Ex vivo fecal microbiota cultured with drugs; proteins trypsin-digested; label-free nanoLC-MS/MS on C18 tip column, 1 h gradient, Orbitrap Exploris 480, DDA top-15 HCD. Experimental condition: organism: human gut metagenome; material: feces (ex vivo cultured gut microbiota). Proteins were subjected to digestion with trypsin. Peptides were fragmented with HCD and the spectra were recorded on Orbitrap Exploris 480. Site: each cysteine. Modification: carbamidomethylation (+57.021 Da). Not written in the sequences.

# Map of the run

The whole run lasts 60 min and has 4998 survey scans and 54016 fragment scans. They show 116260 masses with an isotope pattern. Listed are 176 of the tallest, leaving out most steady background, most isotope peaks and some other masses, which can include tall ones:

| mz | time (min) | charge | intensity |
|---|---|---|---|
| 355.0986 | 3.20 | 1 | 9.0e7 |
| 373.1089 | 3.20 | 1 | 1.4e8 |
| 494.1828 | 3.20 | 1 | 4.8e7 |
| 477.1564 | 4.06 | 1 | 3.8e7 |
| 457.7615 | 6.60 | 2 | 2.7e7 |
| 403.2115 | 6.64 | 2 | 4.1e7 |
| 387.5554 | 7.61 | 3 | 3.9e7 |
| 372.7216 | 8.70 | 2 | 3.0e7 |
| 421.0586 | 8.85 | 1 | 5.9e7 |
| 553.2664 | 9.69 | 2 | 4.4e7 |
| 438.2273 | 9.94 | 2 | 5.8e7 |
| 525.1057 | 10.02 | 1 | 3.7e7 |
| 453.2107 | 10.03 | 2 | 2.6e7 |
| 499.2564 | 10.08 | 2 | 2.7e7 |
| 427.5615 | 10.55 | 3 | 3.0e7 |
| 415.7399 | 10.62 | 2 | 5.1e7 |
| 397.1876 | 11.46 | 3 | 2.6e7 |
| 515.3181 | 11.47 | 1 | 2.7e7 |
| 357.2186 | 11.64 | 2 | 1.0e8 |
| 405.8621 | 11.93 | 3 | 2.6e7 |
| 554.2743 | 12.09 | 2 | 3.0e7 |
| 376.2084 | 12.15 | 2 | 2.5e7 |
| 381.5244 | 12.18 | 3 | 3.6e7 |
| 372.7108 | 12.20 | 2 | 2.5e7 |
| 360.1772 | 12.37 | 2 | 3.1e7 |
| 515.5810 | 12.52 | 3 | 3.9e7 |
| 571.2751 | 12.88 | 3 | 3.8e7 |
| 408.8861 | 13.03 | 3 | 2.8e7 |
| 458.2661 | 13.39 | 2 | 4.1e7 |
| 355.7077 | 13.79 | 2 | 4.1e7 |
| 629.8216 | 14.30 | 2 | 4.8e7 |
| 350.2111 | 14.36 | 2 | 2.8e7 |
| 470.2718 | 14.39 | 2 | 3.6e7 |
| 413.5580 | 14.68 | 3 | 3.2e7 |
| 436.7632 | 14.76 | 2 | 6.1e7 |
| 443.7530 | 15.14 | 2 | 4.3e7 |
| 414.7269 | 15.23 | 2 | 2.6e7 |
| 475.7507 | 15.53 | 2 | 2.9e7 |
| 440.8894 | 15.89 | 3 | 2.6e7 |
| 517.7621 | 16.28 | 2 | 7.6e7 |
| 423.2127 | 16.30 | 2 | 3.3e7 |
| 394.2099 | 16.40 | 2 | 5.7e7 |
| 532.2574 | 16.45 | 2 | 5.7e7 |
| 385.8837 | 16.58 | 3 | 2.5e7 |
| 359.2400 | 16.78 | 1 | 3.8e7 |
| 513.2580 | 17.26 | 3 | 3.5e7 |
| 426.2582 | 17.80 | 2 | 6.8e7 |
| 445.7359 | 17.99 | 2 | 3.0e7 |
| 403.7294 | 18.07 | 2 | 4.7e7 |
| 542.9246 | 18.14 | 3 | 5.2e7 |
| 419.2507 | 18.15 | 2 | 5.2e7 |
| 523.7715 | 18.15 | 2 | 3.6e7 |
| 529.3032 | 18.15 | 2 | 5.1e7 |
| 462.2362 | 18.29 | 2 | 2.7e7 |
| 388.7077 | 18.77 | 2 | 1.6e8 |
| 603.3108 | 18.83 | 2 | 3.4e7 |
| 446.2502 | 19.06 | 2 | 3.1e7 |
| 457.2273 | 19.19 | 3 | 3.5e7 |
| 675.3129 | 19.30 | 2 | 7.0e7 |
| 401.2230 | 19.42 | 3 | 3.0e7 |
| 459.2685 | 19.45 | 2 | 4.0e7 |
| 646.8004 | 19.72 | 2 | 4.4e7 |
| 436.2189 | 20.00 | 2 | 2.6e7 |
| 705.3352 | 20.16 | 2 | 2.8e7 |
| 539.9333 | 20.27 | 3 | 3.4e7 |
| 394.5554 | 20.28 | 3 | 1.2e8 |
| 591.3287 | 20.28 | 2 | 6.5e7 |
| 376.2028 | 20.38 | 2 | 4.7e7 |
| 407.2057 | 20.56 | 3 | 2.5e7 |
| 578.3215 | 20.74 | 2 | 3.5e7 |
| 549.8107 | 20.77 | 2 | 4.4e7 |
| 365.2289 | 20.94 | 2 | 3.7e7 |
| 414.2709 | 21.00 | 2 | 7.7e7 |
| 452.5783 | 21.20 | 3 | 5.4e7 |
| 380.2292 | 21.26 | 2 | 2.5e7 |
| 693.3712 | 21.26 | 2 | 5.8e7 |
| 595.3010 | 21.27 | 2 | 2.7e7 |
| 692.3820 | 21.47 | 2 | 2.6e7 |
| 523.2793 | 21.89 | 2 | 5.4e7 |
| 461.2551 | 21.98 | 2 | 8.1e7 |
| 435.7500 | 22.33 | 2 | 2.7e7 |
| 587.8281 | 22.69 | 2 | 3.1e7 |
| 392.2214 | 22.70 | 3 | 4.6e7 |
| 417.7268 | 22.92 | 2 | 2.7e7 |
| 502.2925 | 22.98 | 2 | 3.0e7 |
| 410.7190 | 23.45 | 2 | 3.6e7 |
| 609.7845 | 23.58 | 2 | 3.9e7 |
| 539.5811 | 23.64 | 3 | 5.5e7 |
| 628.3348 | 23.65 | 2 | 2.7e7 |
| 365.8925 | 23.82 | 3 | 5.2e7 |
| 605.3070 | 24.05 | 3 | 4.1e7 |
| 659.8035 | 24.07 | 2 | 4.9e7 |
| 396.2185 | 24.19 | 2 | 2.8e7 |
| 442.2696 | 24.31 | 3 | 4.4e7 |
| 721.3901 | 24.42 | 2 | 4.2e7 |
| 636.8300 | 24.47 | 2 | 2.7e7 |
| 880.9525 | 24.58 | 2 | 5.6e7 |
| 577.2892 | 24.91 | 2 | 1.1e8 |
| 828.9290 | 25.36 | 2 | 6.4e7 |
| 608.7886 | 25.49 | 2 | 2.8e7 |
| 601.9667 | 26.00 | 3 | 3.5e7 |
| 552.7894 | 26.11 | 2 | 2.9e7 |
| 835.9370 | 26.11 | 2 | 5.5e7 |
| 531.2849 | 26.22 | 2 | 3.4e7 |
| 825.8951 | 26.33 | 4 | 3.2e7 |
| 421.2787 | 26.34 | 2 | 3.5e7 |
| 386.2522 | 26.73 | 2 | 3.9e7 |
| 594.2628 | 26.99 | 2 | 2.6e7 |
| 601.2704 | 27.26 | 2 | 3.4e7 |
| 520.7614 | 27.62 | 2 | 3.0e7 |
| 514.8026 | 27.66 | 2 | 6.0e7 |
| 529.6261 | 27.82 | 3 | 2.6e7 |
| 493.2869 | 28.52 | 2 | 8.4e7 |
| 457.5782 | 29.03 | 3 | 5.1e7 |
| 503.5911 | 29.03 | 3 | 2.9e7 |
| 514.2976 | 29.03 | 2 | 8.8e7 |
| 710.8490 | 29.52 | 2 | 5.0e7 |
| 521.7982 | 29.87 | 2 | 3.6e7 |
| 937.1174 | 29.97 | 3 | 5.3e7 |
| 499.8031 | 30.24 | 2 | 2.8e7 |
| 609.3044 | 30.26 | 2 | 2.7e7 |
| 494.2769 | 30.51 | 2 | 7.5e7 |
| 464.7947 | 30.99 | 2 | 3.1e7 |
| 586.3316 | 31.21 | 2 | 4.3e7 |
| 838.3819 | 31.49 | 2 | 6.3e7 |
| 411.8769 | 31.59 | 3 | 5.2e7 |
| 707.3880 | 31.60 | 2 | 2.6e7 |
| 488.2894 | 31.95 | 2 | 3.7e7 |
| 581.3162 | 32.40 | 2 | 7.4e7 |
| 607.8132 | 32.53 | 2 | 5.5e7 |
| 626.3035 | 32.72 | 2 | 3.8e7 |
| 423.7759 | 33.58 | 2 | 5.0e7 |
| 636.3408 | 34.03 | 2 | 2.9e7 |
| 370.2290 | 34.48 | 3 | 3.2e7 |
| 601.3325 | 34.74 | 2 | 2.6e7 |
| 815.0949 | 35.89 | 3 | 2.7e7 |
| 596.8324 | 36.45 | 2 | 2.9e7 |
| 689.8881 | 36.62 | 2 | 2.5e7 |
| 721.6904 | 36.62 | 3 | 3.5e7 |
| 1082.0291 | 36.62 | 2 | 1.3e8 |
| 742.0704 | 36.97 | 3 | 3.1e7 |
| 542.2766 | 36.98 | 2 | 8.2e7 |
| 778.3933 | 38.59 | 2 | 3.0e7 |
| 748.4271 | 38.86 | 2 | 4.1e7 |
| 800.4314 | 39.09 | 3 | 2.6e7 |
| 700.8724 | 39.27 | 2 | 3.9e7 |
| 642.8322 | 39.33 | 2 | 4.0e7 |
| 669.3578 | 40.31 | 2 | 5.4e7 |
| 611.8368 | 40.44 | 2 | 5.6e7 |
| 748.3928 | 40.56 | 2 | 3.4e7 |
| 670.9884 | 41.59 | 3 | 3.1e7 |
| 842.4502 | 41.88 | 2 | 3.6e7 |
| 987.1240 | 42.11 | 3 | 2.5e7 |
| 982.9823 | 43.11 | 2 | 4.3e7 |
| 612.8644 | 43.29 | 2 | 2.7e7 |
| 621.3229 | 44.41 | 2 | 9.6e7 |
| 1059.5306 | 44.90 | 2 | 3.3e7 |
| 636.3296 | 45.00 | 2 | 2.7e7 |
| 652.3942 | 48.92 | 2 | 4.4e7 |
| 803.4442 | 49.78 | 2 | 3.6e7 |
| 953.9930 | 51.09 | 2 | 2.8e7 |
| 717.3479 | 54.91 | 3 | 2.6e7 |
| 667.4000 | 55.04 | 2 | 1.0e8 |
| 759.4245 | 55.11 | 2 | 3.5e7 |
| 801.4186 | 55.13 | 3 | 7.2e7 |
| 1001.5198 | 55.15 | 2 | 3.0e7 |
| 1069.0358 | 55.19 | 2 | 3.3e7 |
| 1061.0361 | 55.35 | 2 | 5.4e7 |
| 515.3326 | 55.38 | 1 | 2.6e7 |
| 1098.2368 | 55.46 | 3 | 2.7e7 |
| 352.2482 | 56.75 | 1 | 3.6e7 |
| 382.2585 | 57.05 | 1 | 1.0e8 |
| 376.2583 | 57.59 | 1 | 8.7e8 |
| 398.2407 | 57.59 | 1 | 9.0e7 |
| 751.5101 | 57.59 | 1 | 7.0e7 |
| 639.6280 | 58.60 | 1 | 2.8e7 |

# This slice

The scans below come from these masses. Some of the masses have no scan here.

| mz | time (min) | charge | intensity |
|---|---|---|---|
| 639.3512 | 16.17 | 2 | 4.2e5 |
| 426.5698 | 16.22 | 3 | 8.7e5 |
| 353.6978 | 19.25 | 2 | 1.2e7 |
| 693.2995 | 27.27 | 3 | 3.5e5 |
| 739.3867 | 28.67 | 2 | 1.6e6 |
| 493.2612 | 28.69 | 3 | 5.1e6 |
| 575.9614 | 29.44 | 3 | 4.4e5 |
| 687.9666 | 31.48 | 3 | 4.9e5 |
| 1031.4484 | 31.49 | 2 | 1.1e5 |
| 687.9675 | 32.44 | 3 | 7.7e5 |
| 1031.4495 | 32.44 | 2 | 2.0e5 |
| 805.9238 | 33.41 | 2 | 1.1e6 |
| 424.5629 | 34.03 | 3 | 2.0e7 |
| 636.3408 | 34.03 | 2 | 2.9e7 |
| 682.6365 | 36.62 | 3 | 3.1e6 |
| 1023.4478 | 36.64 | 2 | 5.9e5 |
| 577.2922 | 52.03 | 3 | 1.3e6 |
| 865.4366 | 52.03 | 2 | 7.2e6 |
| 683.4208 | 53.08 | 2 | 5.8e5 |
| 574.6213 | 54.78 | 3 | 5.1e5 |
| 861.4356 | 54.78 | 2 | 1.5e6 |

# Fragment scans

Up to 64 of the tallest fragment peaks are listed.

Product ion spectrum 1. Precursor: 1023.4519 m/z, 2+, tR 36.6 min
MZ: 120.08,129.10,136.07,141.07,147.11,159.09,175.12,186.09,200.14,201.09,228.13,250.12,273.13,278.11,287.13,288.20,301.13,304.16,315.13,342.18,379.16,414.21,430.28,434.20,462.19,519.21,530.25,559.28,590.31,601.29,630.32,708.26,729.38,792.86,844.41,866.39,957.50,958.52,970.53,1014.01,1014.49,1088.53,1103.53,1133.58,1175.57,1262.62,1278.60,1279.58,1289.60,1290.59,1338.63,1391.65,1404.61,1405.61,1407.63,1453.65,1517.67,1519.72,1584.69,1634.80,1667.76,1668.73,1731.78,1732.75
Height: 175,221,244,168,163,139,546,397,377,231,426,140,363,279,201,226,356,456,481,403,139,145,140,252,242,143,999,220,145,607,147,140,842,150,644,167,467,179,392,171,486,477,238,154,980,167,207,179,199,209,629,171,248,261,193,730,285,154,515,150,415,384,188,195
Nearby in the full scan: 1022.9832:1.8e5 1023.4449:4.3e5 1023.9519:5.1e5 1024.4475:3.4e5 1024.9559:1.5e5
Peak identities:
120.08 immonium F
136.07 immonium Y
175.12 y(1)
186.09 b(3)
200.14 int. KA
201.09 int. AE
287.13 y(2)-NH3
304.16 y(2)
315.13 b(4)
434.20 a(5)
462.19 b(5)
530.25 y(4)
601.29 y(5)
708.26 b(7)
729.38 y(6)
792.86 y(13)++
844.41 y(7)
866.39 y(14)++
957.50 y(8)
1088.53 y(9)
1175.57 y(10)
1338.63 y(11)
1453.65 y(12)
1584.69 y(13)
Possible sequences: {"GGAEFMDYSMIDKAPEER": "99%"}
Another precursor seems to contribute: NINWLDGEGNDQVQESVK (2+, m/z 1022.98): y(1) 147.11, b(2) 228.13, b(3) 342.18, y(5) 590.31, y(10) 1103.53, y(12) 1289.60, y(13) 1404.61

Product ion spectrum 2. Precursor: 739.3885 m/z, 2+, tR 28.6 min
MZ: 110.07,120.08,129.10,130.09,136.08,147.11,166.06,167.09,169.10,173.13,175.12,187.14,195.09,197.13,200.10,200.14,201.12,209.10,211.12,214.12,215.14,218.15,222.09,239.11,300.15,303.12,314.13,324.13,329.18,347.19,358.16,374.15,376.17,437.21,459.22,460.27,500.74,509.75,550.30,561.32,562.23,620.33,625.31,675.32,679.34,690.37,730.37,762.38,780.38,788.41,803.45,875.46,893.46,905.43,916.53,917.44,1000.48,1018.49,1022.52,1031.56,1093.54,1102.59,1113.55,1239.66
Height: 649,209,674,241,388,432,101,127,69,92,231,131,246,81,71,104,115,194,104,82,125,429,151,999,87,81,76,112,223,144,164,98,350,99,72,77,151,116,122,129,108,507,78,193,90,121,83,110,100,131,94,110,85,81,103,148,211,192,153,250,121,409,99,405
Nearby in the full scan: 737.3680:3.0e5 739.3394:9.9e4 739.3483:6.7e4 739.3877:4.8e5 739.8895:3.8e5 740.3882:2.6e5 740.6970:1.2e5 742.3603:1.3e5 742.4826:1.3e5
Peak identities:
110.07 immonium H
129.10 y(1)-H2O
130.09 y(1)-NH3
147.11 y(1)
187.14 int. TI-CO
197.13 int. TI-H2O
200.14 y(2)-H2O
201.12 y(2)-NH3
209.10 int. HA
211.12 a(2)
215.14 int. TI
218.15 y(2)
239.11 b(2)
300.15 int. ADL
324.13 int. HAD
329.18 y(3)-H2O
347.19 y(3)
358.16 b(3)-H2O
376.17 b(3)
437.21 int. HADL
459.22 b(8)++
460.27 y(4)
500.74 b(9)-H2O++
509.75 b(9)++
561.32 y(5)
562.23 b(5)
620.33 y(11)++
675.32 b(6)
690.37 y(6)
788.41 b(7)
803.45 y(7)
916.53 y(8)
917.44 b(8)
1000.48 b(9)-H2O
1018.49 b(9)
1031.56 y(9)
1102.59 y(10)
1239.66 y(11)
Possible sequences: {"THHADLIETIEAK": "99%"}

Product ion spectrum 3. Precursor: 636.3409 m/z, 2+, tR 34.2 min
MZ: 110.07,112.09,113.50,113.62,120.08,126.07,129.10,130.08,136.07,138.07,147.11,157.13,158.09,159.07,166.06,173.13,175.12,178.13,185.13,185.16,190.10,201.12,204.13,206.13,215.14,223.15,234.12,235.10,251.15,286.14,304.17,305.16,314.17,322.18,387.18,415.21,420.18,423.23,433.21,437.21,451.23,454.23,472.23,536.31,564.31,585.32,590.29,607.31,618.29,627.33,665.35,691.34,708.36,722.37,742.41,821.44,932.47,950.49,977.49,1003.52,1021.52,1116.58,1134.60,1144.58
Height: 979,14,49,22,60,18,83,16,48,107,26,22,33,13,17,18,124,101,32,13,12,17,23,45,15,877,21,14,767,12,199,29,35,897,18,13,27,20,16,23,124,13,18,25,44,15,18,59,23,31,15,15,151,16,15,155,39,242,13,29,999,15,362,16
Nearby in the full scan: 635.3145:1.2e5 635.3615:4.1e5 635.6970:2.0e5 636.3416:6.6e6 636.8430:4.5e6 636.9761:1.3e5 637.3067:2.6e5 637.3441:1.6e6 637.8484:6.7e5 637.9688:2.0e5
Peak identities:
110.07 immonium H
112.09 immonium R-NH3
120.08 immonium F
157.13 int. LA-CO
158.09 y(1)-NH3
159.07 int. TG
175.12 y(1)
185.13 int. LA
215.14 int. IT
223.15 a(2)
251.15 b(2)
286.14 int. GID
304.17 b(3)-H2O
305.16 y(2)-NH3
314.17 int. LAE
322.18 b(3)
387.18 int. TGID
415.21 int. AEIT
420.18 y(3)-NH3
423.23 a(4)
433.21 b(4)-H2O
437.21 y(3)
451.23 b(4)
536.31 a(5)
564.31 b(5)
590.29 y(5)-NH3
607.31 y(5)
627.33 prec-H2O++
665.35 b(6)
691.34 y(6)-NH3
708.36 y(6)
722.37 b(7)
821.44 y(7)
932.47 b(9)-H2O
950.49 b(9)
1003.52 y(9)-H2O
1021.52 y(9)
1134.60 y(10)
Possible sequences: {"HLAEITGIDFR": "99%"}

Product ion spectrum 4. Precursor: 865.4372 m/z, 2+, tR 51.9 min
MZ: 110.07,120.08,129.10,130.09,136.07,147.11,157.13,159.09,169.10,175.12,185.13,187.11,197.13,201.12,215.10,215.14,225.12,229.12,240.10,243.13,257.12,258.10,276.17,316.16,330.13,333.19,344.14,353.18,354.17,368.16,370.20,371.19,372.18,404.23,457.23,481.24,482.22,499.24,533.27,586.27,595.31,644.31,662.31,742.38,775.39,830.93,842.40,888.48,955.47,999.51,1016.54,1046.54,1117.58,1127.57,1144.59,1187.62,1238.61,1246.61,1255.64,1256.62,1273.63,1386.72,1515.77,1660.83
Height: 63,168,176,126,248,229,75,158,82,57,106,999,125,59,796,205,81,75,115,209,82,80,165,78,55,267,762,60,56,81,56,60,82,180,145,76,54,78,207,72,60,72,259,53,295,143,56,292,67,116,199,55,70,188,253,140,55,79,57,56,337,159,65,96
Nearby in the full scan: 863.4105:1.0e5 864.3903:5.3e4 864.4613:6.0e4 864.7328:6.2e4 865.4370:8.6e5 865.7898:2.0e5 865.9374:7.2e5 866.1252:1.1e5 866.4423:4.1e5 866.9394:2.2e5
Peak identities:
129.10 y(1)-H2O
130.09 y(1)-NH3
147.11 y(1)
159.09 immonium W
187.11 a(2)
201.12 int. VE-CO
215.10 b(2)
215.14 int. EL-CO
225.12 int. EL-H2O
229.12 int. VE
243.13 int. EL
257.12 int. QQ
316.16 y(2)-NH3
330.13 int. EEA
333.19 y(2)
344.14 b(3)
353.18 int. LEQ-H2O
354.17 int. ELE-H2O
370.20 int. QQL
371.19 int. LEQ
372.18 int. ELE
404.23 y(3)
457.23 b(4)
533.27 y(4)
586.27 b(5)
644.31 y(5)-H2O
662.31 y(5)
775.39 y(6)
888.48 y(7)
955.47 b(8)
999.51 y(8)-NH3
1016.54 y(8)
1127.57 y(9)-NH3
1144.59 y(9)
1256.62 y(10)-NH3
1273.63 y(10)
1386.72 y(11)
1515.77 y(12)
Possible sequences: {"DVELEQQLLEEAWK": "99%"}

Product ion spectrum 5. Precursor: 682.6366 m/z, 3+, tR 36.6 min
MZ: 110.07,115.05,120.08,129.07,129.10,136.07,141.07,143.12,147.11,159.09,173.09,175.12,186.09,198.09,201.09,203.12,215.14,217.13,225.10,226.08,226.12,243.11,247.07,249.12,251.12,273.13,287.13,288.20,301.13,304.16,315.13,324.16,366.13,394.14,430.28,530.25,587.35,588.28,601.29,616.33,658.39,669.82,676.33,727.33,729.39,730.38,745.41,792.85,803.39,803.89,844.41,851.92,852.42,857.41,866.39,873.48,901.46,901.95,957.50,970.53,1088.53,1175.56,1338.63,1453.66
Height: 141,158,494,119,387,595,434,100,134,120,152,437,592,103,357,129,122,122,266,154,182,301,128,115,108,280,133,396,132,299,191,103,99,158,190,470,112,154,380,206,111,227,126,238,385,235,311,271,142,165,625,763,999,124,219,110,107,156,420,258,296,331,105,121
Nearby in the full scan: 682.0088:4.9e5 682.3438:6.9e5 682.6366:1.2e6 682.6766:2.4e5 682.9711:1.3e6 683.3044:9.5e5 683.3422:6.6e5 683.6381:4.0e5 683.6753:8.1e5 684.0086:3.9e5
Same neutral mass as scan 1, at another charge and at about the same time. The peaks in common include scan 1's y(7), y(8), y(9), y(10), y(11), y(12), y(13)++ and y(14)++.
Peak identities:
115.05 b(2)
120.08 immonium F
129.07 int. GA
136.07 immonium Y
173.09 int. AE-CO
175.12 y(1)
186.09 b(3)
201.09 int. AE
247.07 int. MD
287.13 y(2)-NH3
304.16 y(2)
315.13 b(4)
366.13 int. DYS
394.14 int. FMD
530.25 y(4)
588.28 y(10)++
601.29 y(5)
669.82 y(11)++
727.33 y(12)++
729.39 y(6)
792.85 y(13)++
844.41 y(7)
866.39 y(14)++
957.50 y(8)
1088.53 y(9)
1175.56 y(10)
1338.63 y(11)
1453.66 y(12)
Possible sequences: {"GGAEFMDYSMIDKAPEER": "99%"}
Another precursor seems to contribute: NWIDKEEYPQSAAIDLR (3+, m/z 683.34): y(2) 288.20, b(2) 301.13, y(5) 587.35, y(6) 658.39, y(7) 745.41, y(8) 873.48, y(9) 970.53

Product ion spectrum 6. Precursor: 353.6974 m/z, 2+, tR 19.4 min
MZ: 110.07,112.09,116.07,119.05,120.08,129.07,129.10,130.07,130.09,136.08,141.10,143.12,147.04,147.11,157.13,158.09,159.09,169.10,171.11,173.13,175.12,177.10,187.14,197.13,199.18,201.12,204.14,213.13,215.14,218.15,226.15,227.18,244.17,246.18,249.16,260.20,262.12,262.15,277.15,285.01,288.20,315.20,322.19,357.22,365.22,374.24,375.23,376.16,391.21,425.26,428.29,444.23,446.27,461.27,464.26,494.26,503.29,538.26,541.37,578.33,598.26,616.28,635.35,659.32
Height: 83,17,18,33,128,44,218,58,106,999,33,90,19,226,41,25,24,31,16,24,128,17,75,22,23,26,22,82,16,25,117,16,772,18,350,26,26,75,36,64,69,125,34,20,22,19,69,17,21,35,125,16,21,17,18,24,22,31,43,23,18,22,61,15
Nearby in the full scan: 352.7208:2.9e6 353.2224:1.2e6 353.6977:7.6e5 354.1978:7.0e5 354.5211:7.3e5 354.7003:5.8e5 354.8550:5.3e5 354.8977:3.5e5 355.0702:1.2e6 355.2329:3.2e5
Peak identities:
120.08 immonium F
129.07 b(2)
129.10 y(1)-H2O
130.09 y(1)-NH3
147.11 y(1)
158.09 a(3)
260.20 y(2)
357.22 y(3)-NH3
374.24 y(3)
578.33 y(5)
635.35 y(6)
Possible sequences: {"AGGFNLK": "75%"}

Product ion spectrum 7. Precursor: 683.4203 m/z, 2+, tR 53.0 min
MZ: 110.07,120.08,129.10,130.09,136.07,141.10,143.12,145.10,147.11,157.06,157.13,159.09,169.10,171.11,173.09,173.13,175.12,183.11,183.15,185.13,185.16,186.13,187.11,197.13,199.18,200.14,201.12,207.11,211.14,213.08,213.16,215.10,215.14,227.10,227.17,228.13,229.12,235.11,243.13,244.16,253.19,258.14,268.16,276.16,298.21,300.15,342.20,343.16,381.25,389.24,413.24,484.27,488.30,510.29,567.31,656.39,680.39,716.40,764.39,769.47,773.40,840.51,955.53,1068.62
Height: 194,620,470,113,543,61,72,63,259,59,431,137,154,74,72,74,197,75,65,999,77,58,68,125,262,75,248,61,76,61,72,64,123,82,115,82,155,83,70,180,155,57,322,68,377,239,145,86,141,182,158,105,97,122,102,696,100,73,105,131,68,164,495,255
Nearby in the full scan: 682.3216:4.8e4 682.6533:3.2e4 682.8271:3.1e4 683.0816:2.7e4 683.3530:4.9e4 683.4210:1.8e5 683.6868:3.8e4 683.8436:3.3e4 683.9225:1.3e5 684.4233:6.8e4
Peak identities:
129.10 y(1)-H2O
130.09 y(1)-NH3
147.11 y(1)
157.13 a(2)
185.13 b(2)
258.14 y(2)-H2O
268.16 int. PAV
276.16 y(2)
298.21 b(3)
300.15 int. LDA
342.20 int. LLD
381.25 int. LPAV
389.24 y(3)
413.24 int. ALLD
488.30 y(4)
510.29 int. PAVIE
656.39 y(6)
769.47 y(7)
840.51 y(8)
955.53 y(9)
1068.62 y(10)
Possible sequences: {"LALLDALPAVIEK": "99%"}

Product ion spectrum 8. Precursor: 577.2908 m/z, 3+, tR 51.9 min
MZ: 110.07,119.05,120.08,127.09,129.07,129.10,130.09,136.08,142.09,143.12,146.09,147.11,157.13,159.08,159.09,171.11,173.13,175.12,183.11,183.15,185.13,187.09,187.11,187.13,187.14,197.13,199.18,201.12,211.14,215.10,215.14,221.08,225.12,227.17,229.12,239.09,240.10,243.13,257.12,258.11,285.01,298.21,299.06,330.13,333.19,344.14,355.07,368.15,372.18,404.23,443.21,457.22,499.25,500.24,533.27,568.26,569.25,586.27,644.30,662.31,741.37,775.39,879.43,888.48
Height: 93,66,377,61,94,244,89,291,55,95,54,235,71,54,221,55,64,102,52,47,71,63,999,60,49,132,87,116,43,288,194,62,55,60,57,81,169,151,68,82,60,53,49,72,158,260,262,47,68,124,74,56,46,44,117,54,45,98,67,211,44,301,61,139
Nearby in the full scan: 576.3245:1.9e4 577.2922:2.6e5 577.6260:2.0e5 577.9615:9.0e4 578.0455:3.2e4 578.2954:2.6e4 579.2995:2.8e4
Same neutral mass as scan 4, in a different charge state and at about the same time. Recurring here: scan 4's b(5), y(1), y(2), y(3), y(4), y(5), y(6) and y(7).
Peak identities:
129.10 y(1)-H2O
130.09 y(1)-NH3
147.11 y(1)
159.09 immonium W
187.11 a(2)
199.18 int. LL-CO
201.12 int. VE-CO
215.10 b(2)
215.14 int. EL-CO
225.12 int. EL-H2O
227.17 int. LL
229.12 int. VE
240.10 int. EQ-H2O
243.13 int. EL
257.12 int. QQ
258.11 int. EQ
330.13 int. EEA
333.19 y(2)
344.14 b(3)
372.18 int. ELE
404.23 y(3)
443.21 int. LEEA
457.22 b(4)
499.25 int. LEQQ
533.27 y(4)
568.26 b(5)-H2O
586.27 b(5)
644.30 y(5)-H2O
662.31 y(5)
775.39 y(6)
888.48 y(7)
Possible sequences: {"DVELEQQLLEEAWK": "99%"}

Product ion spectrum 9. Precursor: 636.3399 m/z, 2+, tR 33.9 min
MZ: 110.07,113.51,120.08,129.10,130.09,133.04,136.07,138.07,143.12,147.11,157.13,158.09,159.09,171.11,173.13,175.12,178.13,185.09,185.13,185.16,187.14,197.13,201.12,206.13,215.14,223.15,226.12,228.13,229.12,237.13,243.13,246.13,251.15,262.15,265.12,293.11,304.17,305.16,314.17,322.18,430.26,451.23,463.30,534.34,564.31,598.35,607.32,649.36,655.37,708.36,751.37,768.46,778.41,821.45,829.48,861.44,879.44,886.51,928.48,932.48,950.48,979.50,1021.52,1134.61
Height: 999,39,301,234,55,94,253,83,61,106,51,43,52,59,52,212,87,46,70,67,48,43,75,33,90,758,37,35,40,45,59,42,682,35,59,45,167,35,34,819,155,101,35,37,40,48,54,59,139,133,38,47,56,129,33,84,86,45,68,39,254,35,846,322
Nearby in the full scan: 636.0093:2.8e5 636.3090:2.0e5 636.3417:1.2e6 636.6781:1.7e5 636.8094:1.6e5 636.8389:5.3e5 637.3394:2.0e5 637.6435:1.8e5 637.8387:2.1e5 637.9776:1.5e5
Same precursor as scan 3 and at about the same time. Shared peaks include scan 3's b(5), b(9), y(1), y(5), y(6), y(7), y(9) and y(10).
Peak identities:
110.07 immonium H
120.08 immonium F
143.12 int. GI-CO
157.13 int. LA-CO
158.09 y(1)-NH3
171.11 int. GI
175.12 y(1)
185.13 int. LA
187.14 int. IT-CO
197.13 int. IT-H2O
201.12 int. ID-CO
215.14 int. IT
223.15 a(2)
229.12 int. ID
243.13 int. EI
251.15 b(2)
304.17 b(3)-H2O
305.16 y(2)-NH3
314.17 int. LAE
322.18 b(3)
451.23 b(4)
564.31 b(5)
607.32 y(5)
708.36 y(6)
821.45 y(7)
932.48 b(9)-H2O
950.48 b(9)
1021.52 y(9)
1134.61 y(10)
Possible sequences: {"HLAEITGIDFR": "99%"}

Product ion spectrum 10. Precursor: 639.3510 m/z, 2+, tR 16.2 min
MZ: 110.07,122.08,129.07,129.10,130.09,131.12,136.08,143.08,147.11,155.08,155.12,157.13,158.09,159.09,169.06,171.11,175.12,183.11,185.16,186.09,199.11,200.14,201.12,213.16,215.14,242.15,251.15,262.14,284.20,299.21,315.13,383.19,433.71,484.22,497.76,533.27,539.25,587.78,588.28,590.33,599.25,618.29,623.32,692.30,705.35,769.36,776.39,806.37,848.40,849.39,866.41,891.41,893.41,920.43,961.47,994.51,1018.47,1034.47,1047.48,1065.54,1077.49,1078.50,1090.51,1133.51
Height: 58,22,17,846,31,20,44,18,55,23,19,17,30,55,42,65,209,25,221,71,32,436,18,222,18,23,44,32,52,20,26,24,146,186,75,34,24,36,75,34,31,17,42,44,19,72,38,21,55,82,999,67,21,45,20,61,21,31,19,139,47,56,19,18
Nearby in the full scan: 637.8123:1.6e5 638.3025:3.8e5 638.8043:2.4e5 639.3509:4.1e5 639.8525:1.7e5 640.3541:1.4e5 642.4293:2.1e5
Peak identities:
110.07 immonium H
155.08 int. PG
158.09 y(1)-NH3
171.11 int. VA
175.12 y(1)
185.16 a(2)
200.14 int. AK
213.16 b(2)
284.20 b(3)
299.21 int. VAK
383.19 int. PGLD
433.71 y(8)++
484.22 y(4)
497.76 y(9)++
533.27 y(10)++
599.25 y(5)
769.36 y(7)
848.40 y(8)-H2O
849.39 y(8)-NH3
866.41 y(8)
994.51 y(9)
1065.54 y(10)
Possible sequences: {"LVAKPGLDGHDR": "99%"}

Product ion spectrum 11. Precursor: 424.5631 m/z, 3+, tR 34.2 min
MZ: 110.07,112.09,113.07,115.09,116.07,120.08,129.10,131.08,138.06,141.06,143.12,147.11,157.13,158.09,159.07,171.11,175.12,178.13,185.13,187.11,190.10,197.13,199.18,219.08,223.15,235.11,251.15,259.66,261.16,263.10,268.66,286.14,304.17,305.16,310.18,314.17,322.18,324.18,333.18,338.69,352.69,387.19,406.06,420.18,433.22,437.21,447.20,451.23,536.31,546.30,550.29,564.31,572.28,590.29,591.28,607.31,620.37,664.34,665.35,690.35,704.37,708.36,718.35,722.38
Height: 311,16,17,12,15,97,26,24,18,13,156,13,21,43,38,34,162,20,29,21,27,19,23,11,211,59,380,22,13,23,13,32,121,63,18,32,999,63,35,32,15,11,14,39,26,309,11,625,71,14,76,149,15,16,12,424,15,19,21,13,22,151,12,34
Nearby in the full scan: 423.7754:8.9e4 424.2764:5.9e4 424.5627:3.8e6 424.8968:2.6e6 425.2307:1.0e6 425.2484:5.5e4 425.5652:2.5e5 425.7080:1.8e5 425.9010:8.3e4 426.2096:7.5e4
Same neutral mass as scan 3, in a different charge state and at about the same time. Recurring here: scan 3's b(4), b(5), b(6), b(7), y(1), y(3), y(5) and y(6).
Peak identities:
110.07 immonium H
112.09 immonium R-NH3
120.08 immonium F
131.08 int. TG-CO
141.06 int. TG-H2O
143.12 int. GI-CO
157.13 int. LA-CO
158.09 y(1)-NH3
159.07 int. TG
171.11 int. GI
175.12 y(1)
185.13 int. LA
223.15 a(2)
251.15 b(2)
286.14 int. GID
304.17 b(3)-H2O
305.16 y(2)-NH3
314.17 int. LAE
322.18 b(3)
324.18 b(6)-H2O++
333.18 b(6)++
352.69 b(7)-H2O++
387.19 int. TGID
420.18 y(3)-NH3
433.22 b(4)-H2O
437.21 y(3)
451.23 b(4)
536.31 a(5)
546.30 b(5)-H2O
550.29 y(4)
564.31 b(5)
590.29 y(5)-NH3
607.31 y(5)
665.35 b(6)
690.35 y(6)-H2O
704.37 b(7)-H2O
708.36 y(6)
722.38 b(7)
Possible sequences: {"HLAEITGIDFR": "99%"}

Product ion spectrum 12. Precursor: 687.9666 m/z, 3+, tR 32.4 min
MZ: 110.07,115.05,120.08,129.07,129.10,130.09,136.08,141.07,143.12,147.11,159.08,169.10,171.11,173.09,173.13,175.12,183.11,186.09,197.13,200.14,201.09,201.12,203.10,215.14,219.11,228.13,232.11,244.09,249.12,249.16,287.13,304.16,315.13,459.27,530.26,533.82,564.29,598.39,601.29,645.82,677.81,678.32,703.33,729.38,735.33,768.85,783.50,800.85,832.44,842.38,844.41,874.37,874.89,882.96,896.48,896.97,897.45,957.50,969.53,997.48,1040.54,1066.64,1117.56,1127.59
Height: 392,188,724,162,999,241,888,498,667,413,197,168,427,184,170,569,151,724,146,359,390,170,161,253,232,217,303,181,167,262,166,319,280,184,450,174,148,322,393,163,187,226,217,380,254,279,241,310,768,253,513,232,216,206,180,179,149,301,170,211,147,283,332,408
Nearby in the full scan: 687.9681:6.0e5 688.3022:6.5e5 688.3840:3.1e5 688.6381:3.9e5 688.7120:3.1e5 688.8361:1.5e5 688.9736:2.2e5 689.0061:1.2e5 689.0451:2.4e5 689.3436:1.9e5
Against scan 1, the neutral mass is about 15.99 Da heavier. Recurring here: that scan's b(4), y(1), y(2), y(4), y(5), y(6), y(7) and y(8). Shifted by that mass, divided by the ion's charge: scan 1's y(13)++ to 800.85, y(14)++ to 874.37.
Peak identities:
115.05 b(2)
120.08 immonium F
136.08 immonium Y
175.12 y(1)
186.09 b(3)
287.13 y(2)-NH3
304.16 y(2)
315.13 b(4)
530.26 y(4)
601.29 y(5)
645.82 y(11)-CH4SO++
677.81 y(11)++
678.32 y(11)++ iso1
703.33 y(12)-CH4SO++
729.38 y(6)
735.33 y(12)++
768.85 y(13)-CH4SO++
800.85 y(13)++
842.38 y(14)-CH4SO++
844.41 y(7)
874.37 y(14)++
957.50 y(8)
1040.54 y(9)-CH4SO
Possible sequences: {"GGAEFMDYSM[+15.9949]IDKAPEER": "98%"}

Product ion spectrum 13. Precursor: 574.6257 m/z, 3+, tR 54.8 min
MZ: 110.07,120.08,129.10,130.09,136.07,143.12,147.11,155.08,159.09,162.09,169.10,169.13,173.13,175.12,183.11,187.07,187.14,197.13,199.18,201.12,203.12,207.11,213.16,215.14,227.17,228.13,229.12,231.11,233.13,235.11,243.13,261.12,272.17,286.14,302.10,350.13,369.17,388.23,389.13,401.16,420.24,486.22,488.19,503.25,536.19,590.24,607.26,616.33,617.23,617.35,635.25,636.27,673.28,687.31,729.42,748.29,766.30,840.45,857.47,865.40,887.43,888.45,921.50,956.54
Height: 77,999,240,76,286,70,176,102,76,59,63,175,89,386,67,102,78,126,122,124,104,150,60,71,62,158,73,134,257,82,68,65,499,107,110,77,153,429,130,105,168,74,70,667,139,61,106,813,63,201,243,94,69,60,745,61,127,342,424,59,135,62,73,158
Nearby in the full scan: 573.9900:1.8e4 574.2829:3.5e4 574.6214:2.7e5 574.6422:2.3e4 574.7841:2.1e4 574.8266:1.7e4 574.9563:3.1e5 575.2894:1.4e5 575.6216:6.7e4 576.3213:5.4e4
Peak identities:
120.08 immonium F
175.12 y(1)
187.07 int. GE
199.18 int. LL-CO
201.12 int. EV-CO
203.12 int. VM-CO
207.11 a(2)
227.17 int. LL
228.13 int. VQ
229.12 int. EV
231.11 int. VM
235.11 b(2)
286.14 int. GEV
302.10 int. DGE
350.13 b(3)
388.23 y(3)
389.13 int. SDGE
401.16 int. DGEV
420.24 y(7)-H2O++
486.22 y(4)-NH3
503.25 y(4)
536.19 b(5)
607.26 a(6)
616.33 y(5)
635.25 b(6)
729.42 y(6)
748.29 b(7)-H2O
766.30 b(7)
840.45 y(7)-NH3
857.47 y(7)
956.54 y(8)
Possible sequences: {"FSDGEVMVQLLDNVR": "99%"}

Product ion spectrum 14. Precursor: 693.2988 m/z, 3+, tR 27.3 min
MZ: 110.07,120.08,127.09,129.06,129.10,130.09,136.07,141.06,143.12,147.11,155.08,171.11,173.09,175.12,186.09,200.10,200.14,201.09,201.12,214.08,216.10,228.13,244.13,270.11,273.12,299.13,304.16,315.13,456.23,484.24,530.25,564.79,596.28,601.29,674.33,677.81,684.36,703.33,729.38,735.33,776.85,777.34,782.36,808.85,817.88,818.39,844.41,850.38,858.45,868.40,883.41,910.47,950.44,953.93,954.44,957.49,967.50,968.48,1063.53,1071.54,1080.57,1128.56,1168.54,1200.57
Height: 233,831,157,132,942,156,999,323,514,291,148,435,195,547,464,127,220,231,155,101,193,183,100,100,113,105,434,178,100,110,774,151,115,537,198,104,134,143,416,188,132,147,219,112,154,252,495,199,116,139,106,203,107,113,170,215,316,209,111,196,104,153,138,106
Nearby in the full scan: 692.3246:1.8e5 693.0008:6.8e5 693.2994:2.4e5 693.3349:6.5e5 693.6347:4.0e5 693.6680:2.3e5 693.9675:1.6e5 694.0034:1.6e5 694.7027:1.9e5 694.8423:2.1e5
Against scan 12, the neutral mass is about 16.00 Da heavier. Shared peaks include scan 12's y(2), y(4), y(5), y(6), y(7), y(8), y(11)++ and y(12)++. Moved by the same mass, divided by the ion's charge: scan 12's y(13)++ to 808.85.
Peak identities:
120.08 immonium F
129.06 int. GA
136.07 immonium Y
173.09 int. AE-CO
175.12 y(1)
186.09 b(3)
200.14 int. KA
201.09 int. AE
244.13 int. DK
304.16 y(2)
315.13 b(4)
530.25 y(4)
596.28 y(10)++
601.29 y(5)
677.81 y(11)++
703.33 y(12)-CH4SO++
729.38 y(6)
735.33 y(12)++
776.85 y(13)-CH4SO++
808.85 y(13)++
844.41 y(7)
957.49 y(8)
Possible sequences: {"GGAEFM[+15.9949]DYSM[+15.9949]IDKAPEER": "99%"}

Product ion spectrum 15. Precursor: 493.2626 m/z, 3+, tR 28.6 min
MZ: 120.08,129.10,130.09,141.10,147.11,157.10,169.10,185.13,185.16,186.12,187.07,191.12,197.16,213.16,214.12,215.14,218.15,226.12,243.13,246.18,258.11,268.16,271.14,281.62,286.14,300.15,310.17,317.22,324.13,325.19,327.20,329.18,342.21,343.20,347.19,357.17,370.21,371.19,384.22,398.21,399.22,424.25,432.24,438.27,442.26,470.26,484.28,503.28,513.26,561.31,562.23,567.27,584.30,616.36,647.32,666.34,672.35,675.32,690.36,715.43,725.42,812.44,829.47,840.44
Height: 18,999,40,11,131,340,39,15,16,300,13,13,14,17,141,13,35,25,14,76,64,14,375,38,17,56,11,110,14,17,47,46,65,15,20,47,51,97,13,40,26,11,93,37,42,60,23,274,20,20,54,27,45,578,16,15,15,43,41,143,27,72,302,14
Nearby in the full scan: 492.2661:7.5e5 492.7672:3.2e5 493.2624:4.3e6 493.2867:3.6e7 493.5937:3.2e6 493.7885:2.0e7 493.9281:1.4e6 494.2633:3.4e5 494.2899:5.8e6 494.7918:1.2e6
Same neutral mass as scan 2, at another charge and at about the same time. Shared peaks include that scan's b(5), b(6), y(1), y(2), y(3), y(5) and y(6).
Peak identities:
129.10 y(1)-H2O
130.09 y(1)-NH3
147.11 y(1)
218.15 y(2)
281.62 b(5)++
329.18 y(3)-H2O
347.19 y(3)
442.26 y(4)-H2O
561.31 y(5)
562.23 b(5)
647.32 a(6)
666.34 b(12)++
672.35 y(6)-H2O
675.32 b(6)
690.36 y(6)
Possible sequences: {"THHADLIETIEAK": "90%"}
Another precursor seems to contribute: GVNVLADAVK (2+, m/z 493.29): b(2) 157.10, y(2) 246.18, b(3) 271.14, y(3) 317.22, b(4) 370.21, y(4) 432.24, y(5) 503.28, y(6) 616.36, y(7) 715.43, y(8) 829.47

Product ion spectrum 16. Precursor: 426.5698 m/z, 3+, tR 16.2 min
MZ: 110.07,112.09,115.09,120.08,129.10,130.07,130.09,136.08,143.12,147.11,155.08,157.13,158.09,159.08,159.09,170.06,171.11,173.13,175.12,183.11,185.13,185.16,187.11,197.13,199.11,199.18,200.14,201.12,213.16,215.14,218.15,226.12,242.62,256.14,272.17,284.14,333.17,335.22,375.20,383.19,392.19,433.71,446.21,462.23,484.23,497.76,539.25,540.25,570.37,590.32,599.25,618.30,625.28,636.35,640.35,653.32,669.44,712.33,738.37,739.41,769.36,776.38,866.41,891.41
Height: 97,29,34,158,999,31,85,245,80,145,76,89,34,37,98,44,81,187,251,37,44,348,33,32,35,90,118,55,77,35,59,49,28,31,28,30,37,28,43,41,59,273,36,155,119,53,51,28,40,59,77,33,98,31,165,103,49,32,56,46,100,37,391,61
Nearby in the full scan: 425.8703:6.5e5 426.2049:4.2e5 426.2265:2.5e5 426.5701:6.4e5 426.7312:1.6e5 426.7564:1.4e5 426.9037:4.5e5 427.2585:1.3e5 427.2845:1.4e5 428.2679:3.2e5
Same neutral mass as scan 10, at another charge and at about the same time. The peaks in common include scan 10's b(2), y(1), y(4), y(5), y(7), y(8), y(8)++ and y(9)++.
Peak identities:
110.07 immonium H
112.09 immonium R-NH3
158.09 y(1)-NH3
175.12 y(1)
185.16 a(2)
213.16 b(2)
242.62 y(4)++
383.19 int. PGLD
433.71 y(8)++
484.23 y(4)
497.76 y(9)++
599.25 y(5)
712.33 y(6)
769.36 y(7)
866.41 y(8)
Possible sequences: {"LVAKPGLDGHDR": "99%"}

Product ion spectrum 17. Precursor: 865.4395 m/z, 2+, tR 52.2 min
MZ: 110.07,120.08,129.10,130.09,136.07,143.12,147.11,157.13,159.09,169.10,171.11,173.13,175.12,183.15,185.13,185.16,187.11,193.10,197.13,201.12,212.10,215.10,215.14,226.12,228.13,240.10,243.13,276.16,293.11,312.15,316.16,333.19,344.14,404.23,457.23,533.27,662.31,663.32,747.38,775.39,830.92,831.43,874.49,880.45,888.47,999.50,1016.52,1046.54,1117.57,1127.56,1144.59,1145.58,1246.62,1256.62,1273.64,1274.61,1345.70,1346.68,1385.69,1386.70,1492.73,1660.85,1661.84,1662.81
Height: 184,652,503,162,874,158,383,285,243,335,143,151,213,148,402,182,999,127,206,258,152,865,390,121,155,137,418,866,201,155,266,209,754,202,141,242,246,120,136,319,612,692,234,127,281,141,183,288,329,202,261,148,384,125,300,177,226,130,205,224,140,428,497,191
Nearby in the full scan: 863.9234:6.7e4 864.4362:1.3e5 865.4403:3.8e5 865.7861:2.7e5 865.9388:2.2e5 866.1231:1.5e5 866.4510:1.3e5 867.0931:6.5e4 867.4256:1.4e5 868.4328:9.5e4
Same precursor as scan 4 and at about the same time. Shared peaks include that scan's y(2), y(3), y(4), y(5), y(6), y(7), y(9) and y(10).
Peak identities:
129.10 y(1)-H2O
130.09 y(1)-NH3
147.11 y(1)
159.09 immonium W
187.11 a(2)
215.10 b(2)
316.16 y(2)-NH3
333.19 y(2)
344.14 b(3)
404.23 y(3)
457.23 b(4)
533.27 y(4)
662.31 y(5)
775.39 y(6)
888.47 y(7)
999.50 y(8)-NH3
1127.56 y(9)-NH3
1144.59 y(9)
1256.62 y(10)-NH3
1273.64 y(10)
Possible sequences: {"DVELEQQLLEEAWK": "99%"}
Another precursor seems to contribute: IATGYELSVPAFVEAGDKIEIDTR (3+, m/z 865.45): y(1) 175.12, b(2) 185.13, y(2) 276.16, y(9) 1046.54, y(10) 1117.57, y(11) 1246.62, y(12) 1345.70, y(15) 1660.85

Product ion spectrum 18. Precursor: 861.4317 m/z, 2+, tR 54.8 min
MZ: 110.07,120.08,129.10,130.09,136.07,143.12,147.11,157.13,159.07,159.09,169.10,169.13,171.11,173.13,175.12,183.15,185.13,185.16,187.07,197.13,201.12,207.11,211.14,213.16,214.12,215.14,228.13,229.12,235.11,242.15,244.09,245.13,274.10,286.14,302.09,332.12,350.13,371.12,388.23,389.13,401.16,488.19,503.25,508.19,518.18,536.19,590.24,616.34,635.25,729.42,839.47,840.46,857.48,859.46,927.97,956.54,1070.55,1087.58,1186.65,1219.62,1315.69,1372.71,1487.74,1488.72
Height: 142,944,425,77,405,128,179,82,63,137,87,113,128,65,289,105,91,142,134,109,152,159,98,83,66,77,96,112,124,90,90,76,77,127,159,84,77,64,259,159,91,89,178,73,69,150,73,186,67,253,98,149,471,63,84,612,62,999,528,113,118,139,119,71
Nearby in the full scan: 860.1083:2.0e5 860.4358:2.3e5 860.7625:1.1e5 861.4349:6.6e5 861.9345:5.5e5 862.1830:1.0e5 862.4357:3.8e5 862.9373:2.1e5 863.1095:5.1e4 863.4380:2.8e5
Same neutral mass as scan 13, at another charge and at about the same time. Recurring here: that scan's b(5), y(1), y(3), y(4), y(5), y(6), y(7) and y(8).
Peak identities:
120.08 immonium F
159.07 int. GE-CO
175.12 y(1)
187.07 int. GE
201.12 int. EV-CO
207.11 a(2)
214.12 int. NV
228.13 int. VQ
229.12 int. EV
235.11 b(2)
242.15 int. QL
286.14 int. GEV
302.09 int. DGE
332.12 b(3)-H2O
350.13 b(3)
388.23 y(3)
389.13 int. SDGE
401.16 int. DGEV
503.25 y(4)
536.19 b(5)
616.34 y(5)
729.42 y(6)
839.47 y(7)-H2O
840.46 y(7)-NH3
857.48 y(7)
956.54 y(8)
1070.55 y(9)-NH3
1087.58 y(9)
1186.65 y(10)
1315.69 y(11)
1372.71 y(12)
1487.74 y(13)
Possible sequences: {"FSDGEVMVQLLDNVR": "99%"}

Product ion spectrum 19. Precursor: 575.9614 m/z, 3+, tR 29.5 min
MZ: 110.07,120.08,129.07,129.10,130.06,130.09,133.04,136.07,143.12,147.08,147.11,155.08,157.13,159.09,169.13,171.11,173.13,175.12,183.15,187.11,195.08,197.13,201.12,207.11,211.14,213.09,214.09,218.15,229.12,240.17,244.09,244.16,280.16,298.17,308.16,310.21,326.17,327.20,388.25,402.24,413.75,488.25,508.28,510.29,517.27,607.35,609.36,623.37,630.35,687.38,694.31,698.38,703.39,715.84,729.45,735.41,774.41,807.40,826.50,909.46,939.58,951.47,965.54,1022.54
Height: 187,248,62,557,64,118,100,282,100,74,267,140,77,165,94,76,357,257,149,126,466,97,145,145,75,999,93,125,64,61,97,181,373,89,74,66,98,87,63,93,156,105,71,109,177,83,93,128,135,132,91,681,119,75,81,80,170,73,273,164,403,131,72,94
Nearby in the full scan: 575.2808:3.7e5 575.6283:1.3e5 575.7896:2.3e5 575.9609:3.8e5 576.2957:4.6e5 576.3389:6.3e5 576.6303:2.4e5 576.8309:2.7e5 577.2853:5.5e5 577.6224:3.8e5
Peak identities:
110.07 immonium H
133.04 immonium C(cam)
173.13 a(2)
175.12 y(1)
201.12 b(2)
402.24 y(3)
508.28 b(5)
517.27 y(4)
607.35 b(6)
687.38 y(6)
735.41 b(7)
774.41 y(7)
Possible sequences: {"SIHGLVQGCSGIDLNR": "99%"}

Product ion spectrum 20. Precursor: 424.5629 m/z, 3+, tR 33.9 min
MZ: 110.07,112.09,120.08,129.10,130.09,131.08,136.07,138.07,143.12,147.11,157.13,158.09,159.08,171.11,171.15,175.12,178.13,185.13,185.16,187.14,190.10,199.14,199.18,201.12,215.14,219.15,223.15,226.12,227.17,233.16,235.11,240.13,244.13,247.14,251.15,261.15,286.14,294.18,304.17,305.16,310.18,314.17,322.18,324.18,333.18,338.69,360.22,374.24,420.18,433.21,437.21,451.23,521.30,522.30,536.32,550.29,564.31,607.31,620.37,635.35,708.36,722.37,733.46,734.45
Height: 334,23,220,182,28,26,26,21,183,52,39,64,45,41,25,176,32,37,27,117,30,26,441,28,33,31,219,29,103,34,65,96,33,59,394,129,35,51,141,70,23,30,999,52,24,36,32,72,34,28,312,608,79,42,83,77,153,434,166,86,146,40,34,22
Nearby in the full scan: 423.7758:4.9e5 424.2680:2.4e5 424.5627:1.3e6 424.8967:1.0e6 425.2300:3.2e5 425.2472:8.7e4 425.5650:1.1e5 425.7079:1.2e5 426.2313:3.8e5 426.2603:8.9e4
The same neutral mass as scan 3, in a different charge state and at about the same time. Recurring here: that scan's b(3), b(4), b(5), b(7), y(1), y(3), y(5) and y(6).
Peak identities:
110.07 immonium H
112.09 immonium R-NH3
120.08 immonium F
131.08 int. TG-CO
143.12 int. GI-CO
157.13 int. LA-CO
158.09 y(1)-NH3
159.08 int. TG
171.11 int. GI
175.12 y(1)
185.13 int. LA
187.14 int. IT-CO
215.14 int. IT
223.15 a(2)
226.12 b(4)++
251.15 b(2)
286.14 int. GID
304.17 b(3)-H2O
305.16 y(2)-NH3
314.17 int. LAE
322.18 b(3)
324.18 b(6)-H2O++
333.18 b(6)++
420.18 y(3)-NH3
433.21 b(4)-H2O
437.21 y(3)
451.23 b(4)
536.32 a(5)
550.29 y(4)
564.31 b(5)
607.31 y(5)
708.36 y(6)
722.37 b(7)
Possible sequences: {"HLAEITGIDFR": "99%"}

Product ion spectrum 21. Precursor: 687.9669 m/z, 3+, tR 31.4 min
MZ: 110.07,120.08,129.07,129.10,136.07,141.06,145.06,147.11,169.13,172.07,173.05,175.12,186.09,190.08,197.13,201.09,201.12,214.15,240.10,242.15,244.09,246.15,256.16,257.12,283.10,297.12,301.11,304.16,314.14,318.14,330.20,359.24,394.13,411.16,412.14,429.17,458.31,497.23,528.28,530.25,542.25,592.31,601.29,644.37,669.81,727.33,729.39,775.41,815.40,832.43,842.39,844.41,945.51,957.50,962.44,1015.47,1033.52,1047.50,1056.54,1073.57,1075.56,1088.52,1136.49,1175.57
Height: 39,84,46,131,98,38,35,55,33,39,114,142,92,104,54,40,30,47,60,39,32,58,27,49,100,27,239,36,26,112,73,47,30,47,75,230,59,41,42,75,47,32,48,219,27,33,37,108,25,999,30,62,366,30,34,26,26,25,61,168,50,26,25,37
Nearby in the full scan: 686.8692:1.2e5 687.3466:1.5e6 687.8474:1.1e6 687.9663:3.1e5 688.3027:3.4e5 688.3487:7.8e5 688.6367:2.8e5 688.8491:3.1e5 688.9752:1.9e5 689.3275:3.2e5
The same precursor as scan 12. A modification may sit on another residue here, which would move the fragments between the two sites. Shared peaks include scan 12's b(3), y(1), y(2), y(4), y(5), y(6), y(7) and y(8).
Peak identities:
120.08 immonium F
136.07 immonium Y
175.12 y(1)
186.09 b(3)
257.12 y(4)-NH3++
297.12 b(4)-H2O
304.16 y(2)
530.25 y(4)
601.29 y(5)
669.81 y(11)++
727.33 y(12)++
729.39 y(6)
844.41 y(7)
957.50 y(8)
1088.52 y(9)
1175.57 y(10)
Possible sequences: {"GGAEFM[+15.9949]DYSMIDKAPEER": "99%"}
Another precursor seems to contribute: DGQQIGMGEVLAR (2+, m/z 687.35): b(2) 173.05, y(2) 246.15, b(3) 301.11, y(3) 359.24, b(4) 429.17, y(4) 458.31, b(5) 542.25, y(6) 644.37, y(7) 775.41, y(8) 832.43, y(9) 945.51, y(10) 1073.57

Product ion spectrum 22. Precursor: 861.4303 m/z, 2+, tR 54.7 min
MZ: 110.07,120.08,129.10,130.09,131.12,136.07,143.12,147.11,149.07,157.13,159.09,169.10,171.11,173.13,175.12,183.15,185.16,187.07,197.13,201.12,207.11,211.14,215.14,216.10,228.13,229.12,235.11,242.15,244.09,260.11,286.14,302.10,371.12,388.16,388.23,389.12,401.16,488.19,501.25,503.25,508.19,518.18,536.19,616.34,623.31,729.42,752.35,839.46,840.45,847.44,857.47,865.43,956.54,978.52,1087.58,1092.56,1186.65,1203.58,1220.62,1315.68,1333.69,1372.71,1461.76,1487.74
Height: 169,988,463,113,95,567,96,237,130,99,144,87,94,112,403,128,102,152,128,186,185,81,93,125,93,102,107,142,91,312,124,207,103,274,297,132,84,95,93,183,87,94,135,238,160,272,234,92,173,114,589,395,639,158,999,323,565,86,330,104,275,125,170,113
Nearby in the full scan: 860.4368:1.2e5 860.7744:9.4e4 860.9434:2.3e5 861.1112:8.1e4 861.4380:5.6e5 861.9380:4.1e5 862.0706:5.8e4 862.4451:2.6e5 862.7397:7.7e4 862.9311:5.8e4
The same precursor as scan 18 and at about the same time. Recurring here: that scan's y(5), y(6), y(7), y(8), y(9), y(10), y(12) and y(13).
Peak identities:
120.08 immonium F
175.12 y(1)
187.07 int. GE
201.12 int. EV-CO
207.11 a(2)
228.13 int. VQ
229.12 int. EV
235.11 b(2)
242.15 int. QL
286.14 int. GEV
302.10 int. DGE
388.23 y(3)
401.16 int. DGEV
503.25 y(4)
518.18 b(5)-H2O
536.19 b(5)
616.34 y(5)
729.42 y(6)
839.46 y(7)-H2O
840.45 y(7)-NH3
857.47 y(7)
956.54 y(8)
1087.58 y(9)
1186.65 y(10)
1372.71 y(12)
1487.74 y(13)
Possible sequences: {"FSDGEVMVQLLDNVR": "99%"}
Another precursor seems to contribute: MQQLQNIIETAFER (2+, m/z 860.94): b(2) 260.11, b(3) 388.16, b(4) 501.25, y(5) 623.31, y(6) 752.35, y(7) 865.43, y(8) 978.52, y(9) 1092.56, y(10) 1220.62, y(11) 1333.69, y(12) 1461.76

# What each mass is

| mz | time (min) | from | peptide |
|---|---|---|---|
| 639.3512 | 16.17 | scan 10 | LVAKPGLDGHDR |
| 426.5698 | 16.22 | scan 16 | LVAKPGLDGHDR |
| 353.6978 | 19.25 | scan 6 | AGGFNLK (uncertain) |
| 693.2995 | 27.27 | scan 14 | GGAEFM[+15.9949]DYSM[+15.9949]IDKAPEER |
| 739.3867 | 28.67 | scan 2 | THHADLIETIEAK |
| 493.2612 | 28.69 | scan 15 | THHADLIETIEAK |
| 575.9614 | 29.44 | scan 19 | SIHGLVQGCSGIDLNR |
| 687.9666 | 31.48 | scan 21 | GGAEFM[+15.9949]DYSMIDKAPEER |
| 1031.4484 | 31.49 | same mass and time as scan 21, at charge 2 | GGAEFM[+15.9949]DYSMIDKAPEER |
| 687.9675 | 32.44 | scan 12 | GGAEFMDYSM[+15.9949]IDKAPEER |
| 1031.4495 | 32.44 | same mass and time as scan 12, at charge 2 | GGAEFMDYSM[+15.9949]IDKAPEER |
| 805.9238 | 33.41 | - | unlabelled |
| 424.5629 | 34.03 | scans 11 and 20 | HLAEITGIDFR |
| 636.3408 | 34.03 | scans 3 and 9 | HLAEITGIDFR |
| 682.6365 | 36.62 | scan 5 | GGAEFMDYSMIDKAPEER |
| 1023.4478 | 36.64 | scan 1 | GGAEFMDYSMIDKAPEER |
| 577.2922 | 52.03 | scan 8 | DVELEQQLLEEAWK |
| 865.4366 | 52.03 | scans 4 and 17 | DVELEQQLLEEAWK |
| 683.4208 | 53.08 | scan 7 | LALLDALPAVIEK |
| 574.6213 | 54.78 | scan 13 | FSDGEVMVQLLDNVR |
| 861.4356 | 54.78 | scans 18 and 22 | FSDGEVMVQLLDNVR |